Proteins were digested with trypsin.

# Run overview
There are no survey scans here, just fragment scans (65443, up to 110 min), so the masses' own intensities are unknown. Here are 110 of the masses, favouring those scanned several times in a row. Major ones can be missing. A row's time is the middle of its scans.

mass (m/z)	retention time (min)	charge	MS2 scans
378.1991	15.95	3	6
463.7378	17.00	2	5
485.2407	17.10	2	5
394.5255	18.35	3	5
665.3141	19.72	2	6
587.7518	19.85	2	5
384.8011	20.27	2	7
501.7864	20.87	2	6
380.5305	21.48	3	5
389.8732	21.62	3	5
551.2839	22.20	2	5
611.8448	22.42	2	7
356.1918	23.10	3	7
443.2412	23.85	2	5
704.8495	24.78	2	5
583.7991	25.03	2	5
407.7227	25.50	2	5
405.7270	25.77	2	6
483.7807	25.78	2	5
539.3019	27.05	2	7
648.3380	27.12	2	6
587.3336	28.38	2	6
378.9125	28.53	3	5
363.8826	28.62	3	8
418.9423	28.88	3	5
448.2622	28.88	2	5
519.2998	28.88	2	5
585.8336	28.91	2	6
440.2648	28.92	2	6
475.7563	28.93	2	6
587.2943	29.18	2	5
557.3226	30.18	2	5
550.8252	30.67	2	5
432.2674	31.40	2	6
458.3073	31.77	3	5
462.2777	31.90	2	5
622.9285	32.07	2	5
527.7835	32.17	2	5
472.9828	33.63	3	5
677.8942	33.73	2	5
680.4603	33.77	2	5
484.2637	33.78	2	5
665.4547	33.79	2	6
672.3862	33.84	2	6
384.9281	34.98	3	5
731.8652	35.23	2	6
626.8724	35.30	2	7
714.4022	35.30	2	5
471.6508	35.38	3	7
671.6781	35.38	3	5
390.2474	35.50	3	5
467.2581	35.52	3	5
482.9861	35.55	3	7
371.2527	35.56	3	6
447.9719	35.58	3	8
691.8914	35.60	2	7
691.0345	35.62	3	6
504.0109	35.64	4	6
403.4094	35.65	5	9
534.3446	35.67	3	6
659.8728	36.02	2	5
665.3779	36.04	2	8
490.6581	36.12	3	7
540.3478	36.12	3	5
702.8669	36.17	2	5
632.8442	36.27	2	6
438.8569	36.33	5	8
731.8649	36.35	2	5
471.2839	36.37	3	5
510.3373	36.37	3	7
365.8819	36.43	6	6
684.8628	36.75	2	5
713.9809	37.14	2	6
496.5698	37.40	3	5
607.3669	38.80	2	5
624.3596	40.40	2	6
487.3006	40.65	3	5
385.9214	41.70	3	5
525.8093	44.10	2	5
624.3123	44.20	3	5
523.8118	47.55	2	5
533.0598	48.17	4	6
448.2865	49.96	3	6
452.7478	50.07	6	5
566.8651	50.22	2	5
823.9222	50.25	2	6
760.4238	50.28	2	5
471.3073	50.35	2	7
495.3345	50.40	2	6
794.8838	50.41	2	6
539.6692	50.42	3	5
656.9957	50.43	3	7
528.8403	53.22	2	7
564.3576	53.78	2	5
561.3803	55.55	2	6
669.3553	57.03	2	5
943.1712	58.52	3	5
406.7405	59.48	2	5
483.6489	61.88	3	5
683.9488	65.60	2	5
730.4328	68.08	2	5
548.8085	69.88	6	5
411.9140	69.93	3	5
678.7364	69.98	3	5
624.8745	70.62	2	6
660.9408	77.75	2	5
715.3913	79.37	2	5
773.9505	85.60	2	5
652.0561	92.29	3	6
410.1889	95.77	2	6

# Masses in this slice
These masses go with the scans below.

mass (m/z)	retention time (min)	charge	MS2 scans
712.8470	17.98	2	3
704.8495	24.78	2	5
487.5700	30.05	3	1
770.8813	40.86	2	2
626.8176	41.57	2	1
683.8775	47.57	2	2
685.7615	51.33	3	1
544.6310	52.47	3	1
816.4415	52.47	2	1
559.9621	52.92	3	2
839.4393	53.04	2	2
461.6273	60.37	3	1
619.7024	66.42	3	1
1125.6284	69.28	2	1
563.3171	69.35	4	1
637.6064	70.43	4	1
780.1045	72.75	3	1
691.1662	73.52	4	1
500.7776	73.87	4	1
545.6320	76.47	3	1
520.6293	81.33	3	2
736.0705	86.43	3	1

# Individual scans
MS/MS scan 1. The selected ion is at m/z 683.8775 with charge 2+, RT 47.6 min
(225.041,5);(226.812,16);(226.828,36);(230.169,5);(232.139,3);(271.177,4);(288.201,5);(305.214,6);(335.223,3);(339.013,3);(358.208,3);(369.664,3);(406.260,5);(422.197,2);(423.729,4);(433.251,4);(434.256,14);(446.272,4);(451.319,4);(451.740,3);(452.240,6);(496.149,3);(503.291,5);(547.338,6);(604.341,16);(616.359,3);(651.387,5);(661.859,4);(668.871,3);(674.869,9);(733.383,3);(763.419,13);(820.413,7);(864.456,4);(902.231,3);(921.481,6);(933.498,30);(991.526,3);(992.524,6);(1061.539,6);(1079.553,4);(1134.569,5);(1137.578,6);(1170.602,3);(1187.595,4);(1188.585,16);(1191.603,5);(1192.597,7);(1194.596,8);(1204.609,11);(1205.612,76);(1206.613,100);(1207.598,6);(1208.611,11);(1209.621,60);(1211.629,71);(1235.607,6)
Peptide: (tmtpro)-ELSETGASLR
Conf.: near certain, 99%
Not ruled out: none
Fragment ions: y9 at 933.498; y6 at 604.341; b1 at 434.256; b4 at 763.419; parent-H2O^2 at 674.869; y8 at 820.413; b8-H2O at 1061.539; b7 at 992.524; b2 at 547.338; cleaved tag at 305.214; b6 at 921.481; y5 at 503.291; y2 at 288.201; a1 at 406.260; b5 at 864.456; b8 at 1079.553; y2-NH3 at 271.177; y4 at 446.272; y3-NH3 at 358.208; y7 at 733.383; b3-H2O at 616.359

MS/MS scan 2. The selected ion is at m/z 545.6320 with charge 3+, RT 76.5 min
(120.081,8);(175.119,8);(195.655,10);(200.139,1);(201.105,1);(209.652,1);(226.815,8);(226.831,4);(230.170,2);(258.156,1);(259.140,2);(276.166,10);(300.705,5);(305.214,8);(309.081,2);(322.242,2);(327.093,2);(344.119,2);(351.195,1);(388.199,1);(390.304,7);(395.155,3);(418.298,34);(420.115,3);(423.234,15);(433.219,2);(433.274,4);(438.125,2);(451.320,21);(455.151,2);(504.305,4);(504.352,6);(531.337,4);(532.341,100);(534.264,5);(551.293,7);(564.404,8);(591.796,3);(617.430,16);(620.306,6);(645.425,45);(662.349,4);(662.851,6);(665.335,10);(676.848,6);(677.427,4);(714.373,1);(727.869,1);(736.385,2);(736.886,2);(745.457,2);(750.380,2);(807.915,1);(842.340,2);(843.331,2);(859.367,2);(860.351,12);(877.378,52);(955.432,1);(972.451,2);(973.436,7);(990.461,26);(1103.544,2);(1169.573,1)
Peptide: (tmtpro)-INLLD(-h2o)DNQFTR
Conf.: toss-up, 50%
Not ruled out: (tmtpro)-INLLDD(-h2o)NQFTR [toss-up, 40%]
Fragment ions under the best match: b2 at 532.341; y7 at 877.378; b3 at 645.425; b1 at 418.298; y8 at 990.461; a3 at 617.430; y3 at 423.234; y7-NH3 at 860.351; y5 at 665.335; y2 at 276.166; cleaved tag at 305.214; Imm-F at 120.081; y1 at 175.119; a1 at 390.304; y8-NH3 at 973.436; y4 at 551.293; y4-NH3 at 534.264; y7-H2O at 859.367; y2-NH3 at 259.140; internal D(-h2o)DNQ at 455.151; internal D(-h2o)DN at 327.093; y8-H2O at 972.451; y9 at 1103.544; y2-H2O at 258.156

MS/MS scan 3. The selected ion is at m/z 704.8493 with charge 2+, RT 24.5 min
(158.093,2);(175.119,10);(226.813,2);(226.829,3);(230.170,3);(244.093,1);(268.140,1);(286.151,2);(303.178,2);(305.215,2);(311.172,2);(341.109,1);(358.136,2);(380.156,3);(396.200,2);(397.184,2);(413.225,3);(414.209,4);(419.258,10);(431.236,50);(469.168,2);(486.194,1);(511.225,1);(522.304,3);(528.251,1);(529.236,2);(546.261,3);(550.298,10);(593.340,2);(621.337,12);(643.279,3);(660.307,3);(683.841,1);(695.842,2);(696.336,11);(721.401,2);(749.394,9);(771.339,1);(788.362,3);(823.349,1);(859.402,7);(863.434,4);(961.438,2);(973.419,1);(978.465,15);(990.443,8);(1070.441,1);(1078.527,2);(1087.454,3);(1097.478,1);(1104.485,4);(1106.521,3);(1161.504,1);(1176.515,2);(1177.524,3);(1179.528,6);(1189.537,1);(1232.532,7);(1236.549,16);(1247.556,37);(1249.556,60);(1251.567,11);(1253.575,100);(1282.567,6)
Peptide: (tmtpro)-NMAQNDQQR
Conf.: near certain, 99%
Not ruled out: none
Fragment ions: y3 at 431.236; b6 at 978.465; b3 at 621.337; parent-NH3^2 at 696.336; b2 at 550.298; b1 at 419.258; y1 at 175.119; b4 at 749.394; y8 at 990.443; y7 at 859.402; b5 at 863.434; y3-NH3 at 414.209; b7 at 1106.521; y4 at 546.261; y5-NH3 at 643.279; y5 at 660.307; y6 at 788.362; y3-H2O at 413.225; a2 at 522.304; y1-NH3 at 158.093; cleaved tag at 305.215; y2-NH3 at 286.151; y2 at 303.178; y4-NH3 at 529.236; a4 at 721.401; parent-H2O^2 at 695.842; b6-NH3 at 961.438; internal QND at 358.136; a7 at 1078.527; a3 at 593.340; y8-NH3 at 973.419; y6-NH3 at 771.339; internal QNDQ at 486.194; y4-H2O at 528.251

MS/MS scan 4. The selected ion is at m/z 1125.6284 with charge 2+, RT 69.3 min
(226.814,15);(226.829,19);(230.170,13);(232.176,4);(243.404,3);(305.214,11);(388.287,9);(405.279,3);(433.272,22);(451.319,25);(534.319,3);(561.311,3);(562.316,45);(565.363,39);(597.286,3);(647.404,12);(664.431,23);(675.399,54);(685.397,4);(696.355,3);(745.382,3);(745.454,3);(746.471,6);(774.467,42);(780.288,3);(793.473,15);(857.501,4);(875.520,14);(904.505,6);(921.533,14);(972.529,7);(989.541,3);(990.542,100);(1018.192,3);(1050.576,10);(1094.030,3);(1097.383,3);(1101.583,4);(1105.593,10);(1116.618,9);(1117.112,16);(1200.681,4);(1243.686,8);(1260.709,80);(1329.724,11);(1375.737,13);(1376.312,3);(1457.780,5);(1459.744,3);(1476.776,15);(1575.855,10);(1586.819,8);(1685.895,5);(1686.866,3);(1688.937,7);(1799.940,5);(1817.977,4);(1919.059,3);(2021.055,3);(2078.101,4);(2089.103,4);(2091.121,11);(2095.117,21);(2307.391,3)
Peptide: (tmtpro)-QEIVTDPLEQEVNK(tmtpro)
Conf.: near certain, 99%
Not ruled out: none
Fragment ions: b6 at 990.542; y8 at 1260.709; b3 at 675.399; b2 at 562.316; b4 at 774.467; y2 at 565.363; y1 at 451.319; y3 at 664.431; b1 at 433.272; parent-NH3^2 at 1117.112; y4 at 793.473; y10 at 1476.776; y5 at 921.533; b5 at 875.520; y9 at 1375.737; a3 at 647.404; b9 at 1329.724; cleaved tag at 305.214; y6 at 1050.576; y11 at 1575.855; parent-H2O^2 at 1116.618; b11 at 1586.819; y8-NH3 at 1243.686; b6-H2O at 972.529; y12 at 1688.937; y5-NH3 at 904.505; a4 at 746.471; b13 at 1799.940; b12 at 1685.895; b10 at 1457.780; b8 at 1200.681; y13 at 1817.977; b5-H2O at 857.501; internal PLEQEV at 696.355; a2 at 534.319; internal PLEQE at 597.286; a1 at 405.279

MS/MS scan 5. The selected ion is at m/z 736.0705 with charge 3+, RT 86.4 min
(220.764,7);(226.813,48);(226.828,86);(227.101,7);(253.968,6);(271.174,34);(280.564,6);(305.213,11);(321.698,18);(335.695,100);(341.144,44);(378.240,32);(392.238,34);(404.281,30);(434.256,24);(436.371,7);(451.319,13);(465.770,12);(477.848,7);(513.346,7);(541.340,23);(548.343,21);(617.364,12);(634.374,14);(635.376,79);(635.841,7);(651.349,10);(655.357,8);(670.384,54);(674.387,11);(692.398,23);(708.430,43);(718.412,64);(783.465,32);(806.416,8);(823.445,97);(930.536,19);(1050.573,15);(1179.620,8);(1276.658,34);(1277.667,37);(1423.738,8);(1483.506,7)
Peptide: (tmtpro)-VHEIFPENIPAFVSFR
Conf.: near certain, 99%
Not ruled out: none
Fragment ions: b3^2 at 335.695; y7 at 823.445; b3 at 670.384; internal PEN at 341.144; y11 iso1 at 1277.667; b2^2 at 271.174; y11 at 1276.658; b4^2 at 392.238; b4 at 783.465; b1 at 404.281; b2 at 541.340; b5 at 930.536; y9 at 1050.573; b5^2 at 465.770; cleaved tag at 305.213; y12 at 1423.738; y5 at 655.357; y10 at 1179.620; y7-NH3 at 806.416; a2 at 513.346; b8^2 at 635.841; internal PE at 227.101

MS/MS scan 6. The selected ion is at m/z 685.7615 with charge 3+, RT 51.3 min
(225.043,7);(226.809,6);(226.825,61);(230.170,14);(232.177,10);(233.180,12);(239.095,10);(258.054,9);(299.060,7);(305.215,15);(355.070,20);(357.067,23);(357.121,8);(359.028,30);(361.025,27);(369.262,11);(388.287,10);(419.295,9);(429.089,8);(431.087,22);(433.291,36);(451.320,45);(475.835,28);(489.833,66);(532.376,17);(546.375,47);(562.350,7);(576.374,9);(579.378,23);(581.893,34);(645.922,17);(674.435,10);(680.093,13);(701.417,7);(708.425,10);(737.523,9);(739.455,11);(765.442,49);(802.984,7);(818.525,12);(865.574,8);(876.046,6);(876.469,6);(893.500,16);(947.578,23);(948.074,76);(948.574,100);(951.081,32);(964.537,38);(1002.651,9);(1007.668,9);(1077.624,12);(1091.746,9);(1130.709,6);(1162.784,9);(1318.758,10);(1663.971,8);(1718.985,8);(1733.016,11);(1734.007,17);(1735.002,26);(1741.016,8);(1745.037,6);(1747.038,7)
Peptide: (tmtpro)-K(tmtpro)QLIAQGEQK(tmtpro)
Conf.: near certain, 99%
Not ruled out: none
Fragment ions: b3^2 at 489.833; y4 at 765.442; b4^2 at 546.375; y1 at 451.320; y6 at 964.537; b2^2 at 433.291; b5^2 at 581.893; y2 at 579.378; b6^2 at 645.922; y5 at 893.500; cleaved tag at 305.215; parent-NH3^3 at 680.093; y7 at 1077.624; b1^2 at 369.262; y3 at 708.425; y9 at 1318.758; b7^2 at 674.435; b1 at 737.523; b5 at 1162.784; b4 at 1091.746; b2 at 865.574; b9^2 at 802.984; y2-NH3 at 562.350; y5-NH3 at 876.469

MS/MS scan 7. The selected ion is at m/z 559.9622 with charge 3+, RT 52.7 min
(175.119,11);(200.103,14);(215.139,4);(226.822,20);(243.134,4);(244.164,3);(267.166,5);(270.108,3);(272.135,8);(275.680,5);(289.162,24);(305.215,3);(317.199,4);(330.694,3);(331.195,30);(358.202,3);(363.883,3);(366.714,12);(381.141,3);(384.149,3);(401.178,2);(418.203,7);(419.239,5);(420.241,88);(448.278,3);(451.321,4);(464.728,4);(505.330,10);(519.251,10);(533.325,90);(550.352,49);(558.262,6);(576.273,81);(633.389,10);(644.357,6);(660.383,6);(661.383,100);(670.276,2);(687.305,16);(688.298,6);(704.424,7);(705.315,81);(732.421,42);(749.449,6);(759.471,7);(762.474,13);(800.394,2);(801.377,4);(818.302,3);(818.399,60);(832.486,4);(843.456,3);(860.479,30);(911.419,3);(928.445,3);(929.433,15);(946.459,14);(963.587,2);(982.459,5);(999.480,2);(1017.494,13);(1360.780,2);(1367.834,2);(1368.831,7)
Peptide: (tmtpro)-DLQAQLEGTENR
Conf.: near certain, 99%
Not ruled out: none
Fragment ions: b3 at 661.383; b2 at 533.325; b1 at 420.241; y6 at 705.315; y5 at 576.273; y7 at 818.399; b4 at 732.421; b5 at 860.479; y2 at 289.162; y6-H2O at 687.305; y8-NH3 at 929.433; internal QA at 200.103; y8 at 946.459; y9 at 1017.494; y1 at 175.119; a3 at 633.389; a2 at 505.330; y4 at 519.251; y2-NH3 at 272.135; y3 at 418.203; a4 at 704.424; y5-H2O at 558.262; b3-NH3 at 644.357; a5 at 832.486; internal LE at 243.134; y8-H2O^2 at 464.728; y7-NH3 at 801.377; internal LE-CO at 215.139; y8-H2O at 928.445; cleaved tag at 305.215; b5-NH3 at 843.456; y7-H2O at 800.394; y3-NH3 at 401.178; y9-H2O at 999.480

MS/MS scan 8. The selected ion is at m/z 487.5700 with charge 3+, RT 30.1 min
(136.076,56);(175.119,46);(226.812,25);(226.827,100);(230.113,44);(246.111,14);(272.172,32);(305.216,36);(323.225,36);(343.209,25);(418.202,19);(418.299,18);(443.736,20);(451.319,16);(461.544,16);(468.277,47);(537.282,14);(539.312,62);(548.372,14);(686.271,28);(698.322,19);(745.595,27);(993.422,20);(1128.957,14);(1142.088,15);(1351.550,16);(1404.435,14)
Peptide: no reliable match

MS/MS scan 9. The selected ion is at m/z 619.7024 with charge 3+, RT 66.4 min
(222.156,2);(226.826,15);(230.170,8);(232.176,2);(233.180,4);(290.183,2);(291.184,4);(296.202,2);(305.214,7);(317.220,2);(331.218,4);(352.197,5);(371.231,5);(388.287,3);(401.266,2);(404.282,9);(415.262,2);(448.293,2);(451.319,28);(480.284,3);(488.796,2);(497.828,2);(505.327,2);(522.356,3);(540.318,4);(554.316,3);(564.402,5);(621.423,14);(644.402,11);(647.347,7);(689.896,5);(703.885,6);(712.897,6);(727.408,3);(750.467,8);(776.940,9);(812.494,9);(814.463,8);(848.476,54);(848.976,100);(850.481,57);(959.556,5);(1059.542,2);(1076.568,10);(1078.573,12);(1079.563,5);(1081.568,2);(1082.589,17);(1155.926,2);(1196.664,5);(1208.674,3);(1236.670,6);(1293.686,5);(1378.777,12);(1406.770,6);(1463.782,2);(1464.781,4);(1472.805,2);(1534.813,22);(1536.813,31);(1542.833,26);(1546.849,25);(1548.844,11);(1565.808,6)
Peptide: (tmtpro)-VTRPAFMEGIK(tmtpro)
Conf.: near certain, 99%
Not ruled out: none
Fragment ions: y1 at 451.319; y7-NH3 at 1082.589; y3 at 621.423; a10 at 1378.777; b3-NH3 at 644.402; b5-NH3 at 812.494; b1 at 404.282; y4 at 750.467; b9^2 at 647.347; cleaved tag at 305.214; b10^2 at 703.885; b8 at 1236.670; b10 at 1406.770; b4-NH3^2 at 371.231; y8 at 1196.664; b9 at 1293.686; y2 at 564.402; b6-NH3 at 959.556; b3^2 at 331.218; b6-NH3^2 at 480.284; b7^2 at 554.316; y10^2 at 727.408; a8 at 1208.674; b2 at 505.327; b5^2 at 415.262; b6^2 at 488.796

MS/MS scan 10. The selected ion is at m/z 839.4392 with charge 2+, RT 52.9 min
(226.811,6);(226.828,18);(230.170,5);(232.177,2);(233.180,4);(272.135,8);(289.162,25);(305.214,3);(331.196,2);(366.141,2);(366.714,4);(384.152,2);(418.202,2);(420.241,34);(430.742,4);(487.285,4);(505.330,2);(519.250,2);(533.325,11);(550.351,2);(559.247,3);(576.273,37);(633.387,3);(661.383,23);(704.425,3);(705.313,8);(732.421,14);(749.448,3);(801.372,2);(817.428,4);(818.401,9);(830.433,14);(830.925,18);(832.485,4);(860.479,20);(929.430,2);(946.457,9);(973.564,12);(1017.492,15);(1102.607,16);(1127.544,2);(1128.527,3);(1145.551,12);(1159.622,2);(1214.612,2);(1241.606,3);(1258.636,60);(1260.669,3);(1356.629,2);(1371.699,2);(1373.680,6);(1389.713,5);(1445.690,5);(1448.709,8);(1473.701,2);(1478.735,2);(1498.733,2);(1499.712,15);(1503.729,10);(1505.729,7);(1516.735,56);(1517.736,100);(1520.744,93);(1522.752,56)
Same neutral mass as scan 7, at another charge and at about the same time. Recurring here: scan 7's y2, y3, y4, y5, y6, y7, y8 and y9.
Peptide: (tmtpro)-DLQAQLEGTENR
Conf.: near certain, 99%
Not ruled out: none
Fragment ions: y11 at 1258.636; y5 at 576.273; b1 at 420.241; y2 at 289.162; b3 at 661.383; b5 at 860.479; parent-NH3^2 at 830.925; b7 at 1102.607; y9 at 1017.492; b4 at 732.421; parent-H2O^2 at 830.433; y10 at 1145.551; b6 at 973.564; b2 at 533.325; y7 at 818.401; y8 at 946.457; y2-NH3 at 272.135; y6 at 705.313; b10 at 1389.713; a5 at 832.485; y11-NH3 at 1241.606; a3 at 633.387; y10-NH3 at 1128.527; y5-NH3 at 559.247; a4 at 704.425; cleaved tag at 305.214; b9 at 1260.669; y7-NH3 at 801.372; a2 at 505.330; y10-H2O at 1127.544; y8-NH3 at 929.430; y3 at 418.202; b10-H2O at 1371.699; y4 at 519.250; b8 at 1159.622

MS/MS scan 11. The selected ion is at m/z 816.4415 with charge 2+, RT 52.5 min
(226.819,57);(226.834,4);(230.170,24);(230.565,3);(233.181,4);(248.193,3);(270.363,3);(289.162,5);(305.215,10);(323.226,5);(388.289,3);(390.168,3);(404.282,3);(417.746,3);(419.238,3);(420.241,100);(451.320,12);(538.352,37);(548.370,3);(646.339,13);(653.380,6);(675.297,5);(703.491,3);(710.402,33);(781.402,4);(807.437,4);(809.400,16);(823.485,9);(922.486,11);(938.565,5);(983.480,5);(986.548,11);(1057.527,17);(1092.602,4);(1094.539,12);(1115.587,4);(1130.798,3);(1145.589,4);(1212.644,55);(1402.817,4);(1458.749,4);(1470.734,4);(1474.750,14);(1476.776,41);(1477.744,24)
Peptide: (tmtpro)-DPEYLGDSK(tmtpro)
Conf.: near certain, 99%
Not ruled out: none
Fragment ions: b1 at 420.241; y8 at 1212.644; y2 at 538.352; y4 at 710.402; b4 at 809.400; b3 at 646.339; y1 at 451.320; b7 at 1094.539; b5 at 922.486; y6 at 986.548; cleaved tag at 305.215; y5 at 823.485; y3 at 653.380; internal PEYLGD at 675.297; parent-H2O^2 at 807.437; a4 at 781.402; y7 at 1115.587; internal PEY at 390.168

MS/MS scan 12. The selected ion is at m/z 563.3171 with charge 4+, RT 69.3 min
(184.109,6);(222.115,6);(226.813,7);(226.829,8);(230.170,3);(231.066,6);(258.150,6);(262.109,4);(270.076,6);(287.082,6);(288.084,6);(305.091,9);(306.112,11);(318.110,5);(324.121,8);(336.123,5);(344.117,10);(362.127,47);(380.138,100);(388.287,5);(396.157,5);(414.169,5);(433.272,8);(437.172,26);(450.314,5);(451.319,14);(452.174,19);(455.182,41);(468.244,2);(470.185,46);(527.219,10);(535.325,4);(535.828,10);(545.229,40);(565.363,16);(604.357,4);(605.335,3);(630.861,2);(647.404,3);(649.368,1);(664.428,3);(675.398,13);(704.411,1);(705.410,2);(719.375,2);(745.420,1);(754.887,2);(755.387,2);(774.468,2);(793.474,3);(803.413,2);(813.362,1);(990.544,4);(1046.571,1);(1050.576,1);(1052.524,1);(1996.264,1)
Same neutral mass as scan 4, at another charge and at about the same time. Shared peaks include that scan's b3, b4, b6, y1, y2, y3, y4 and y6.
Peptide: (tmtpro)-QEIVTDPLEQEVNK(tmtpro)
Conf.: very likely, 90%
Not ruled out: none
Fragment ions: y2 at 565.363; y1 at 451.319; b3 at 675.398; b1 at 433.272; b6 at 990.544; a3 at 647.404; y3 at 664.428; y4 at 793.474; b4 at 774.468; y8^2 at 630.861; y6 at 1050.576

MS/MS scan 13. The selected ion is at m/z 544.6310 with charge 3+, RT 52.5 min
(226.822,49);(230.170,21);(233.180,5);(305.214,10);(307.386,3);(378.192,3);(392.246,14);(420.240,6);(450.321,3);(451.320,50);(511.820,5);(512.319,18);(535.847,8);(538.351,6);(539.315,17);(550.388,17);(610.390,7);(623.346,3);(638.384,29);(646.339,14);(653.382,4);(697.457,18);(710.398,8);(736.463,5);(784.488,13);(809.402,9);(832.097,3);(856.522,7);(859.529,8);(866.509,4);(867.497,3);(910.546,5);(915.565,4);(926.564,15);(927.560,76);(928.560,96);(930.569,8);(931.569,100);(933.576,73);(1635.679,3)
The same neutral mass as scan 11, in a different charge state and at about the same time. The peaks in common include scan 11's b1, b3, b4, y1, y2, y3 and y4.
Peptide: (tmtpro)-DPEYLGDSK(tmtpro)
Conf.: very likely, 90%
Not ruled out: none
Fragment ions: y1 at 451.320; a1 at 392.246; b3 at 646.339; cleaved tag at 305.214; b4 at 809.402; y4 at 710.398; y2 at 538.351; b1 at 420.240; y3 at 653.382

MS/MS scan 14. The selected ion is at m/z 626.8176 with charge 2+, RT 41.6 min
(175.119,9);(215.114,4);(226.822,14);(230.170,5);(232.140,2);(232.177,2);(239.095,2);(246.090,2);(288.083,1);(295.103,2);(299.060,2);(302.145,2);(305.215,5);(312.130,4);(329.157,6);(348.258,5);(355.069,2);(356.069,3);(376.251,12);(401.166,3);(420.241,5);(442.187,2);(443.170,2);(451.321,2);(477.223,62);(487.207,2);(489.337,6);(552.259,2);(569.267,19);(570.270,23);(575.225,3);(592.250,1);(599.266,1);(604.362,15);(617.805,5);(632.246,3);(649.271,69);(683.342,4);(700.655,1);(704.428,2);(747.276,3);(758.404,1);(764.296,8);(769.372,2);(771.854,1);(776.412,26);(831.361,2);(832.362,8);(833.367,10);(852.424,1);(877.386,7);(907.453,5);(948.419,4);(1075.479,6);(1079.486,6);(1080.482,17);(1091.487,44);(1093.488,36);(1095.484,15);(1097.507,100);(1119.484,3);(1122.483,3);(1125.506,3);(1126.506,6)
Peptide: (tmtpro)-ALDGDMNGR
Conf.: near certain, 99%
Not ruled out: none
Fragment ions: y6 at 649.271; y4 at 477.223; b5 at 776.412; b3 at 604.362; b1 at 376.251; y1 at 175.119; y7 at 764.296; y8 at 877.386; b2 at 489.337; y3-NH3 at 329.157; a1 at 348.258; parent-H2O^2 at 617.805; b6 at 907.453; cleaved tag at 305.215; y2-NH3 at 215.114; y6-NH3 at 632.246; y7-NH3 at 747.276; internal LDGD at 401.166; y5-NH3 at 575.225; y2 at 232.140; y5 at 592.250; b5-H2O at 758.404; internal DGD at 288.083

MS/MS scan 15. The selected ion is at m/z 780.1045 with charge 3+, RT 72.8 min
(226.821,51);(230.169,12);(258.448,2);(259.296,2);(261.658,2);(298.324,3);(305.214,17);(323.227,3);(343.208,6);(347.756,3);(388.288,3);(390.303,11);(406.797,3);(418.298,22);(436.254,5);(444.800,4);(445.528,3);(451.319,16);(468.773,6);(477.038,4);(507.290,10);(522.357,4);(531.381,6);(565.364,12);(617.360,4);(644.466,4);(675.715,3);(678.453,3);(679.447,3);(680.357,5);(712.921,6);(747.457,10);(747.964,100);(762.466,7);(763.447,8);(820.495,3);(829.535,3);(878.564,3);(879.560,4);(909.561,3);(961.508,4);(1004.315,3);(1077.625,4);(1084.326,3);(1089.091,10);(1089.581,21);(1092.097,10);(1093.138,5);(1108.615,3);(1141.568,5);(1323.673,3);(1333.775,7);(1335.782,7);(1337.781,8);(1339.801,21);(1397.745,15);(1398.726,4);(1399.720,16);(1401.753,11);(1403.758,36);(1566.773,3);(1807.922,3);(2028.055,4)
Peptide: (tmtpro)-IILQGWANSDEEAK(tmtpro)R
Conf.: very likely, 90%
Not ruled out: none
Fragment ions: b1 at 418.298; cleaved tag at 305.214; a1 at 390.303; b2 at 531.381; y5^2 at 468.773; b3 at 644.466; y13 at 1807.922; y9 at 1323.673; y11 at 1566.773; b5 at 829.535; y3 at 678.453

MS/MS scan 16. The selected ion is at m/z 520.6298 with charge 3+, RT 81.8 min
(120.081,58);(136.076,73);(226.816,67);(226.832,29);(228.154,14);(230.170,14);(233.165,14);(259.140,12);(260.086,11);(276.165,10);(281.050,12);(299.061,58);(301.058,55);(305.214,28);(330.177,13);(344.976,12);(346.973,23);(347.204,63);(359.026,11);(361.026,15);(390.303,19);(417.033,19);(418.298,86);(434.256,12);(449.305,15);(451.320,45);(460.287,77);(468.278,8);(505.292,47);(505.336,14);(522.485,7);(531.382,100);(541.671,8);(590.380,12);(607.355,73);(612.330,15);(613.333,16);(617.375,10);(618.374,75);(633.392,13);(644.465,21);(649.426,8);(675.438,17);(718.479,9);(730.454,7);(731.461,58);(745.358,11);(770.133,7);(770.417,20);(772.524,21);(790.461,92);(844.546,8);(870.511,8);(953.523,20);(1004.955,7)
Peptide: (tmtpro)-LLSGDYFIATR
Conf.: near certain, 99%
Not ruled out: none
Fragment ions: b2 at 531.382; b5 at 790.461; b1 at 418.298; y4 at 460.287; y5 at 607.355; Imm-Y at 136.076; y3 at 347.204; Imm-F at 120.081; cleaved tag at 305.214; b6 at 953.523; y6 at 770.417; a1 at 390.303; b4 at 675.438; y3-NH3 at 330.177; y2-NH3 at 259.140; internal SGD at 260.086; y2 at 276.165

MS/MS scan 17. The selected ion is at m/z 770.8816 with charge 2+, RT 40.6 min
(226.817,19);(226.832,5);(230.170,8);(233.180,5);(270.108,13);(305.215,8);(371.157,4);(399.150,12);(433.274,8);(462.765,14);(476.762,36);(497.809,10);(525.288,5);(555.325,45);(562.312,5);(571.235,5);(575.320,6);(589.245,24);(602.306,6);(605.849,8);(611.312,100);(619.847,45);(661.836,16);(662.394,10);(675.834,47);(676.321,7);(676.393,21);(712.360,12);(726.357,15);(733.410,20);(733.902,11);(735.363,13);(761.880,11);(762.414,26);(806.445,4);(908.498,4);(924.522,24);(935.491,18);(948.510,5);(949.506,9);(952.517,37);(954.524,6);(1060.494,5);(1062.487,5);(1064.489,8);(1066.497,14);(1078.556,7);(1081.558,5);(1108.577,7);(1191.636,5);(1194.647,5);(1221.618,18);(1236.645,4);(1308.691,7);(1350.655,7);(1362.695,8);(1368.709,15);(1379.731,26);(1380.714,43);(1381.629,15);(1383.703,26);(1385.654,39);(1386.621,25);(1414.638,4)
Peptide: (tmtpro)-RFGGTEPGDETA
Conf.: very likely, 90%
Not ruled out: none
Fragment ions: b9^2 at 611.312; b10^2 at 675.834; b6 at 952.517; b6^2 at 476.762; y6 at 589.245; a6 at 924.522; b6-NH3 at 935.491; b9 at 1221.618; b11^2 at 726.357; internal PGD at 270.108; internal EPGD at 399.150; parent-H2O^2 at 761.880; cleaved tag at 305.215; b10 at 1350.655; b9-H2O^2 at 602.306; y6-H2O at 571.235; b7^2 at 525.288; b5-NH3 at 806.445

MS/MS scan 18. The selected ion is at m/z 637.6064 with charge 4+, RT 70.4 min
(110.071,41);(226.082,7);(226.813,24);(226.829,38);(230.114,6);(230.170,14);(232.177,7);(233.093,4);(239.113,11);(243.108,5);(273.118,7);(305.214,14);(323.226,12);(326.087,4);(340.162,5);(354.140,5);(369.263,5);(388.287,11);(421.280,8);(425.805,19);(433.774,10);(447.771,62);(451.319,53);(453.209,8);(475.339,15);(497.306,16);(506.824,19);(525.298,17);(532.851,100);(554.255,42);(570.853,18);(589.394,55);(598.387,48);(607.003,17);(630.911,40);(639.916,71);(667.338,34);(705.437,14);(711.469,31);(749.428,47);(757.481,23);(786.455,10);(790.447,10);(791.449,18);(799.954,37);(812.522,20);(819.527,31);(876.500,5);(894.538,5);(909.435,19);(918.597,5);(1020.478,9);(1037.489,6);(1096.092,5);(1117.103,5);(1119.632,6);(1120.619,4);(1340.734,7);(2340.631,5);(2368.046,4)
Peptide: (tmtpro)-K(tmtpro)LVDITMTQNQITYDR
Conf.: near certain, 99%
Not ruled out: none
Fragment ions: b4^2 at 532.851; b6^2 at 639.916; b5^2 at 589.394; y4 at 554.255; b6-H2O^2 at 630.911; y5 at 667.338; b2^2 at 425.805; y7 at 909.435; b3^2 at 475.339; cleaved tag at 305.214; b7^2 at 705.437; y8-NH3 at 1020.478; y3 at 453.209; y2-NH3 at 273.118; y8 at 1037.489; b1^2 at 369.263; b14-H2O^2 at 1120.619
Looks chimeric with: (tmtpro)-ILPEHVVPAVTK(tmtpro) (3+), giving y1 at 451.319; b4 at 757.481; y5 at 819.527; b5 at 894.538; y6 at 918.597

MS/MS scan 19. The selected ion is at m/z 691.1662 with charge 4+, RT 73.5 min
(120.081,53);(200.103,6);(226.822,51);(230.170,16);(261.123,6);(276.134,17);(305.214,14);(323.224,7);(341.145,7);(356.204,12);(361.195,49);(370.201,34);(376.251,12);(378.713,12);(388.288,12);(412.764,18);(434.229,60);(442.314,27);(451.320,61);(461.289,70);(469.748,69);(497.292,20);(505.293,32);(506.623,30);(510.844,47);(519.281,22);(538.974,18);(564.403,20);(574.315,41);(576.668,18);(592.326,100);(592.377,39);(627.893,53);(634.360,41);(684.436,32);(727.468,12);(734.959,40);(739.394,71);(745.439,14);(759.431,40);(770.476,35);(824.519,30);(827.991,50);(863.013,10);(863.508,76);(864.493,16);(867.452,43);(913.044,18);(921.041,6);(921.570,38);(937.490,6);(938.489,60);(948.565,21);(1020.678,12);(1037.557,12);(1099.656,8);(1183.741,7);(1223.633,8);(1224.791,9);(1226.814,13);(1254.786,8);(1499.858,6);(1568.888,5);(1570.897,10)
Peptide: (tmtpro)-SAQDEK(tmtpro)LHPLLPPYIK(tmtpro)
Conf.: near certain, 99%
Not ruled out: none
Fragment ions: y5^2 at 461.289; y1 at 451.320; b3-NH3 at 574.315; b6^2 at 634.360; b8^2 at 759.431; y5 at 921.570; b8^3 at 506.623; y4 at 824.519; y2 at 564.403; b10^3 at 576.668; y4^2 at 412.764; b9^3 at 538.974; b10^2 at 864.493; cleaved tag at 305.214; y3 at 727.468; b11^2 at 921.041
Looks chimeric with: (tmtpro)-AESFQAVADATLAYHK(tmtpro)K(tmtpro) (4+), giving b2 at 505.293; b3 at 592.326; b4 at 739.394; b5 at 867.452; b6 at 938.489; y3 at 1020.678; b7 at 1037.557; y4 at 1183.741; y5 at 1254.786

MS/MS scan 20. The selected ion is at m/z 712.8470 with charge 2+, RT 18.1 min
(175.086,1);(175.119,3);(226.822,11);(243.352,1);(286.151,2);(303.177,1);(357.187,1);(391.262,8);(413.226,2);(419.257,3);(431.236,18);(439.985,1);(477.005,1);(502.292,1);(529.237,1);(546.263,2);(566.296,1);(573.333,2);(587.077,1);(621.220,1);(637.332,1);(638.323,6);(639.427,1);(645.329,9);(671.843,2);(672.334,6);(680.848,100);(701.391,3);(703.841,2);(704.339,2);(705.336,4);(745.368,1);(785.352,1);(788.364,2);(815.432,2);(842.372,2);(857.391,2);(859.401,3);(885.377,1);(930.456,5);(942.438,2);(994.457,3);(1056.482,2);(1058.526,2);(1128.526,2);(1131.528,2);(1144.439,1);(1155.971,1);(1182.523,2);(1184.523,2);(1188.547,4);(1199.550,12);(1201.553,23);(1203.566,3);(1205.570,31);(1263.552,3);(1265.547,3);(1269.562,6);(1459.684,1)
Against scan 3, the neutral mass is about 16.00 Da heavier. The peaks in common include that scan's b1, y1, y2, y3, y4, y6 and y7. Moved by the same mass: that scan's b2 to 566.296, b3 to 637.332, b6 to 994.457.
Peptide: (tmtpro)-NM(ox)AQNDQQR
Conf.: near certain, 99%
Not ruled out: none
Fragment ions: parent-CH4SO^2 at 680.848; y3 at 431.236; a1 at 391.262; b6-CH4SO at 930.456; y7 at 859.401; b1 at 419.257; b6 at 994.457; y1 at 175.119; b4-CH4SO at 701.391; y8-CH4SO at 942.438; y6 at 788.364; y7-NH3 at 842.372; b3-CH4SO at 573.333; parent-NH3^2 at 704.339; y2-NH3 at 286.151; y4 at 546.263; b5-CH4SO at 815.432; y3-H2O at 413.226; parent-H2O^2 at 703.841; b2-CH4SO at 502.292; y2 at 303.177; b3 at 637.332; y4-NH3 at 529.237; b2 at 566.296

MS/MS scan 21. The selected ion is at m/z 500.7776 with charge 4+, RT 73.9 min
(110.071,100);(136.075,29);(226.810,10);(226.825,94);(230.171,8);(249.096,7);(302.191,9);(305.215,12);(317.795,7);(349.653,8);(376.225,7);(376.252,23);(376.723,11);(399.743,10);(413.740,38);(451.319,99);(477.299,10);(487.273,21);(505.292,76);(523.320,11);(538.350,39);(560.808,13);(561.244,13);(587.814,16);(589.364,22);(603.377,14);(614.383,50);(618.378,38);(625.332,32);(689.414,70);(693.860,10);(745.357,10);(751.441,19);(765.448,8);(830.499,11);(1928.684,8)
Peptide: (tmtpro)-AQ(deam)IAHFFEHYK(tmtpro)
Conf.: near certain, 99%
Not ruled out: none
Fragment ions: Imm-H at 110.071; y1 at 451.319; b2 at 505.292; b4 at 689.414; y2 at 614.383; b3 at 618.378; b5^2 at 413.740; b8^2 at 625.332; Imm-Y at 136.075; b1 at 376.252; b6^2 at 487.273; y3 at 751.441; y6^2 at 587.814; b7^2 at 560.808; internal HFFE at 561.244; cleaved tag at 305.215; b9^2 at 693.860; a2 at 477.299; y3^2 at 376.225

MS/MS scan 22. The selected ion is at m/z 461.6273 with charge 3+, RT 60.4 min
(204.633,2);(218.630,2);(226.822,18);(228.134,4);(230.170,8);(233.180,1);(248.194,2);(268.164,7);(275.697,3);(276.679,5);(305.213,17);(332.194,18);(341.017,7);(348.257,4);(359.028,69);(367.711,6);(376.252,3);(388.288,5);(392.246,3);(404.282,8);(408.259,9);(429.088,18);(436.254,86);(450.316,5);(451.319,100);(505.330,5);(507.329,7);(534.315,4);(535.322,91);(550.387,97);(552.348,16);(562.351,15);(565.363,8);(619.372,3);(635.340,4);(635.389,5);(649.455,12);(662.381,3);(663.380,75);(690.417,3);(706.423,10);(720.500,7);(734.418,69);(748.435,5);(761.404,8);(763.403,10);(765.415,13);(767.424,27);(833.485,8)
Peptide: (tmtpro)-MVQAVVK(tmtpro)
Conf.: near certain, 99%
Not ruled out: none
Fragment ions: y1 at 451.319; y2 at 550.387; b2 at 535.322; b1 at 436.254; b3 at 663.380; b4 at 734.418; cleaved tag at 305.213; y3 at 649.455; a4 at 706.423; a1 at 408.259; b5 at 833.485; a2 at 507.329; a3 at 635.389; internal VQ at 228.134; y2^2 at 275.697

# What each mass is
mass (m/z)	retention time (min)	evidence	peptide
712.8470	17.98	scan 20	(tmtpro)-NM(ox)AQNDQQR
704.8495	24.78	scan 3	(tmtpro)-NMAQNDQQR
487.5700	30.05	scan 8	not assigned
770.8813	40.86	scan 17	(tmtpro)-RFGGTEPGDETA
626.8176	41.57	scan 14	(tmtpro)-ALDGDMNGR
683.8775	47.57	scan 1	(tmtpro)-ELSETGASLR
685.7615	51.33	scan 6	(tmtpro)-K(tmtpro)QLIAQGEQK(tmtpro)
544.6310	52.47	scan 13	(tmtpro)-DPEYLGDSK(tmtpro)
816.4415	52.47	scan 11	(tmtpro)-DPEYLGDSK(tmtpro)
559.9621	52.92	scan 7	(tmtpro)-DLQAQLEGTENR
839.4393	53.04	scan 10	(tmtpro)-DLQAQLEGTENR
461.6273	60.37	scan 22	(tmtpro)-MVQAVVK(tmtpro)
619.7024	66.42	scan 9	(tmtpro)-VTRPAFMEGIK(tmtpro)
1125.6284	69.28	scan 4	(tmtpro)-QEIVTDPLEQEVNK(tmtpro)
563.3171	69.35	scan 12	(tmtpro)-QEIVTDPLEQEVNK(tmtpro)
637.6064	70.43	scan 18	(tmtpro)-K(tmtpro)LVDITMTQNQITYDR
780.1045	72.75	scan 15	(tmtpro)-IILQGWANSDEEAK(tmtpro)R
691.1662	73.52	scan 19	(tmtpro)-SAQDEK(tmtpro)LHPLLPPYIK(tmtpro)
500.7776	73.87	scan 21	(tmtpro)-AQ(deam)IAHFFEHYK(tmtpro)
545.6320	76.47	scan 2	(tmtpro)-INLLD(-h2o)DNQFTR (site uncertain)
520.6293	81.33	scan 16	(tmtpro)-LLSGDYFIATR
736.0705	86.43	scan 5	(tmtpro)-VHEIFPENIPAFVSFR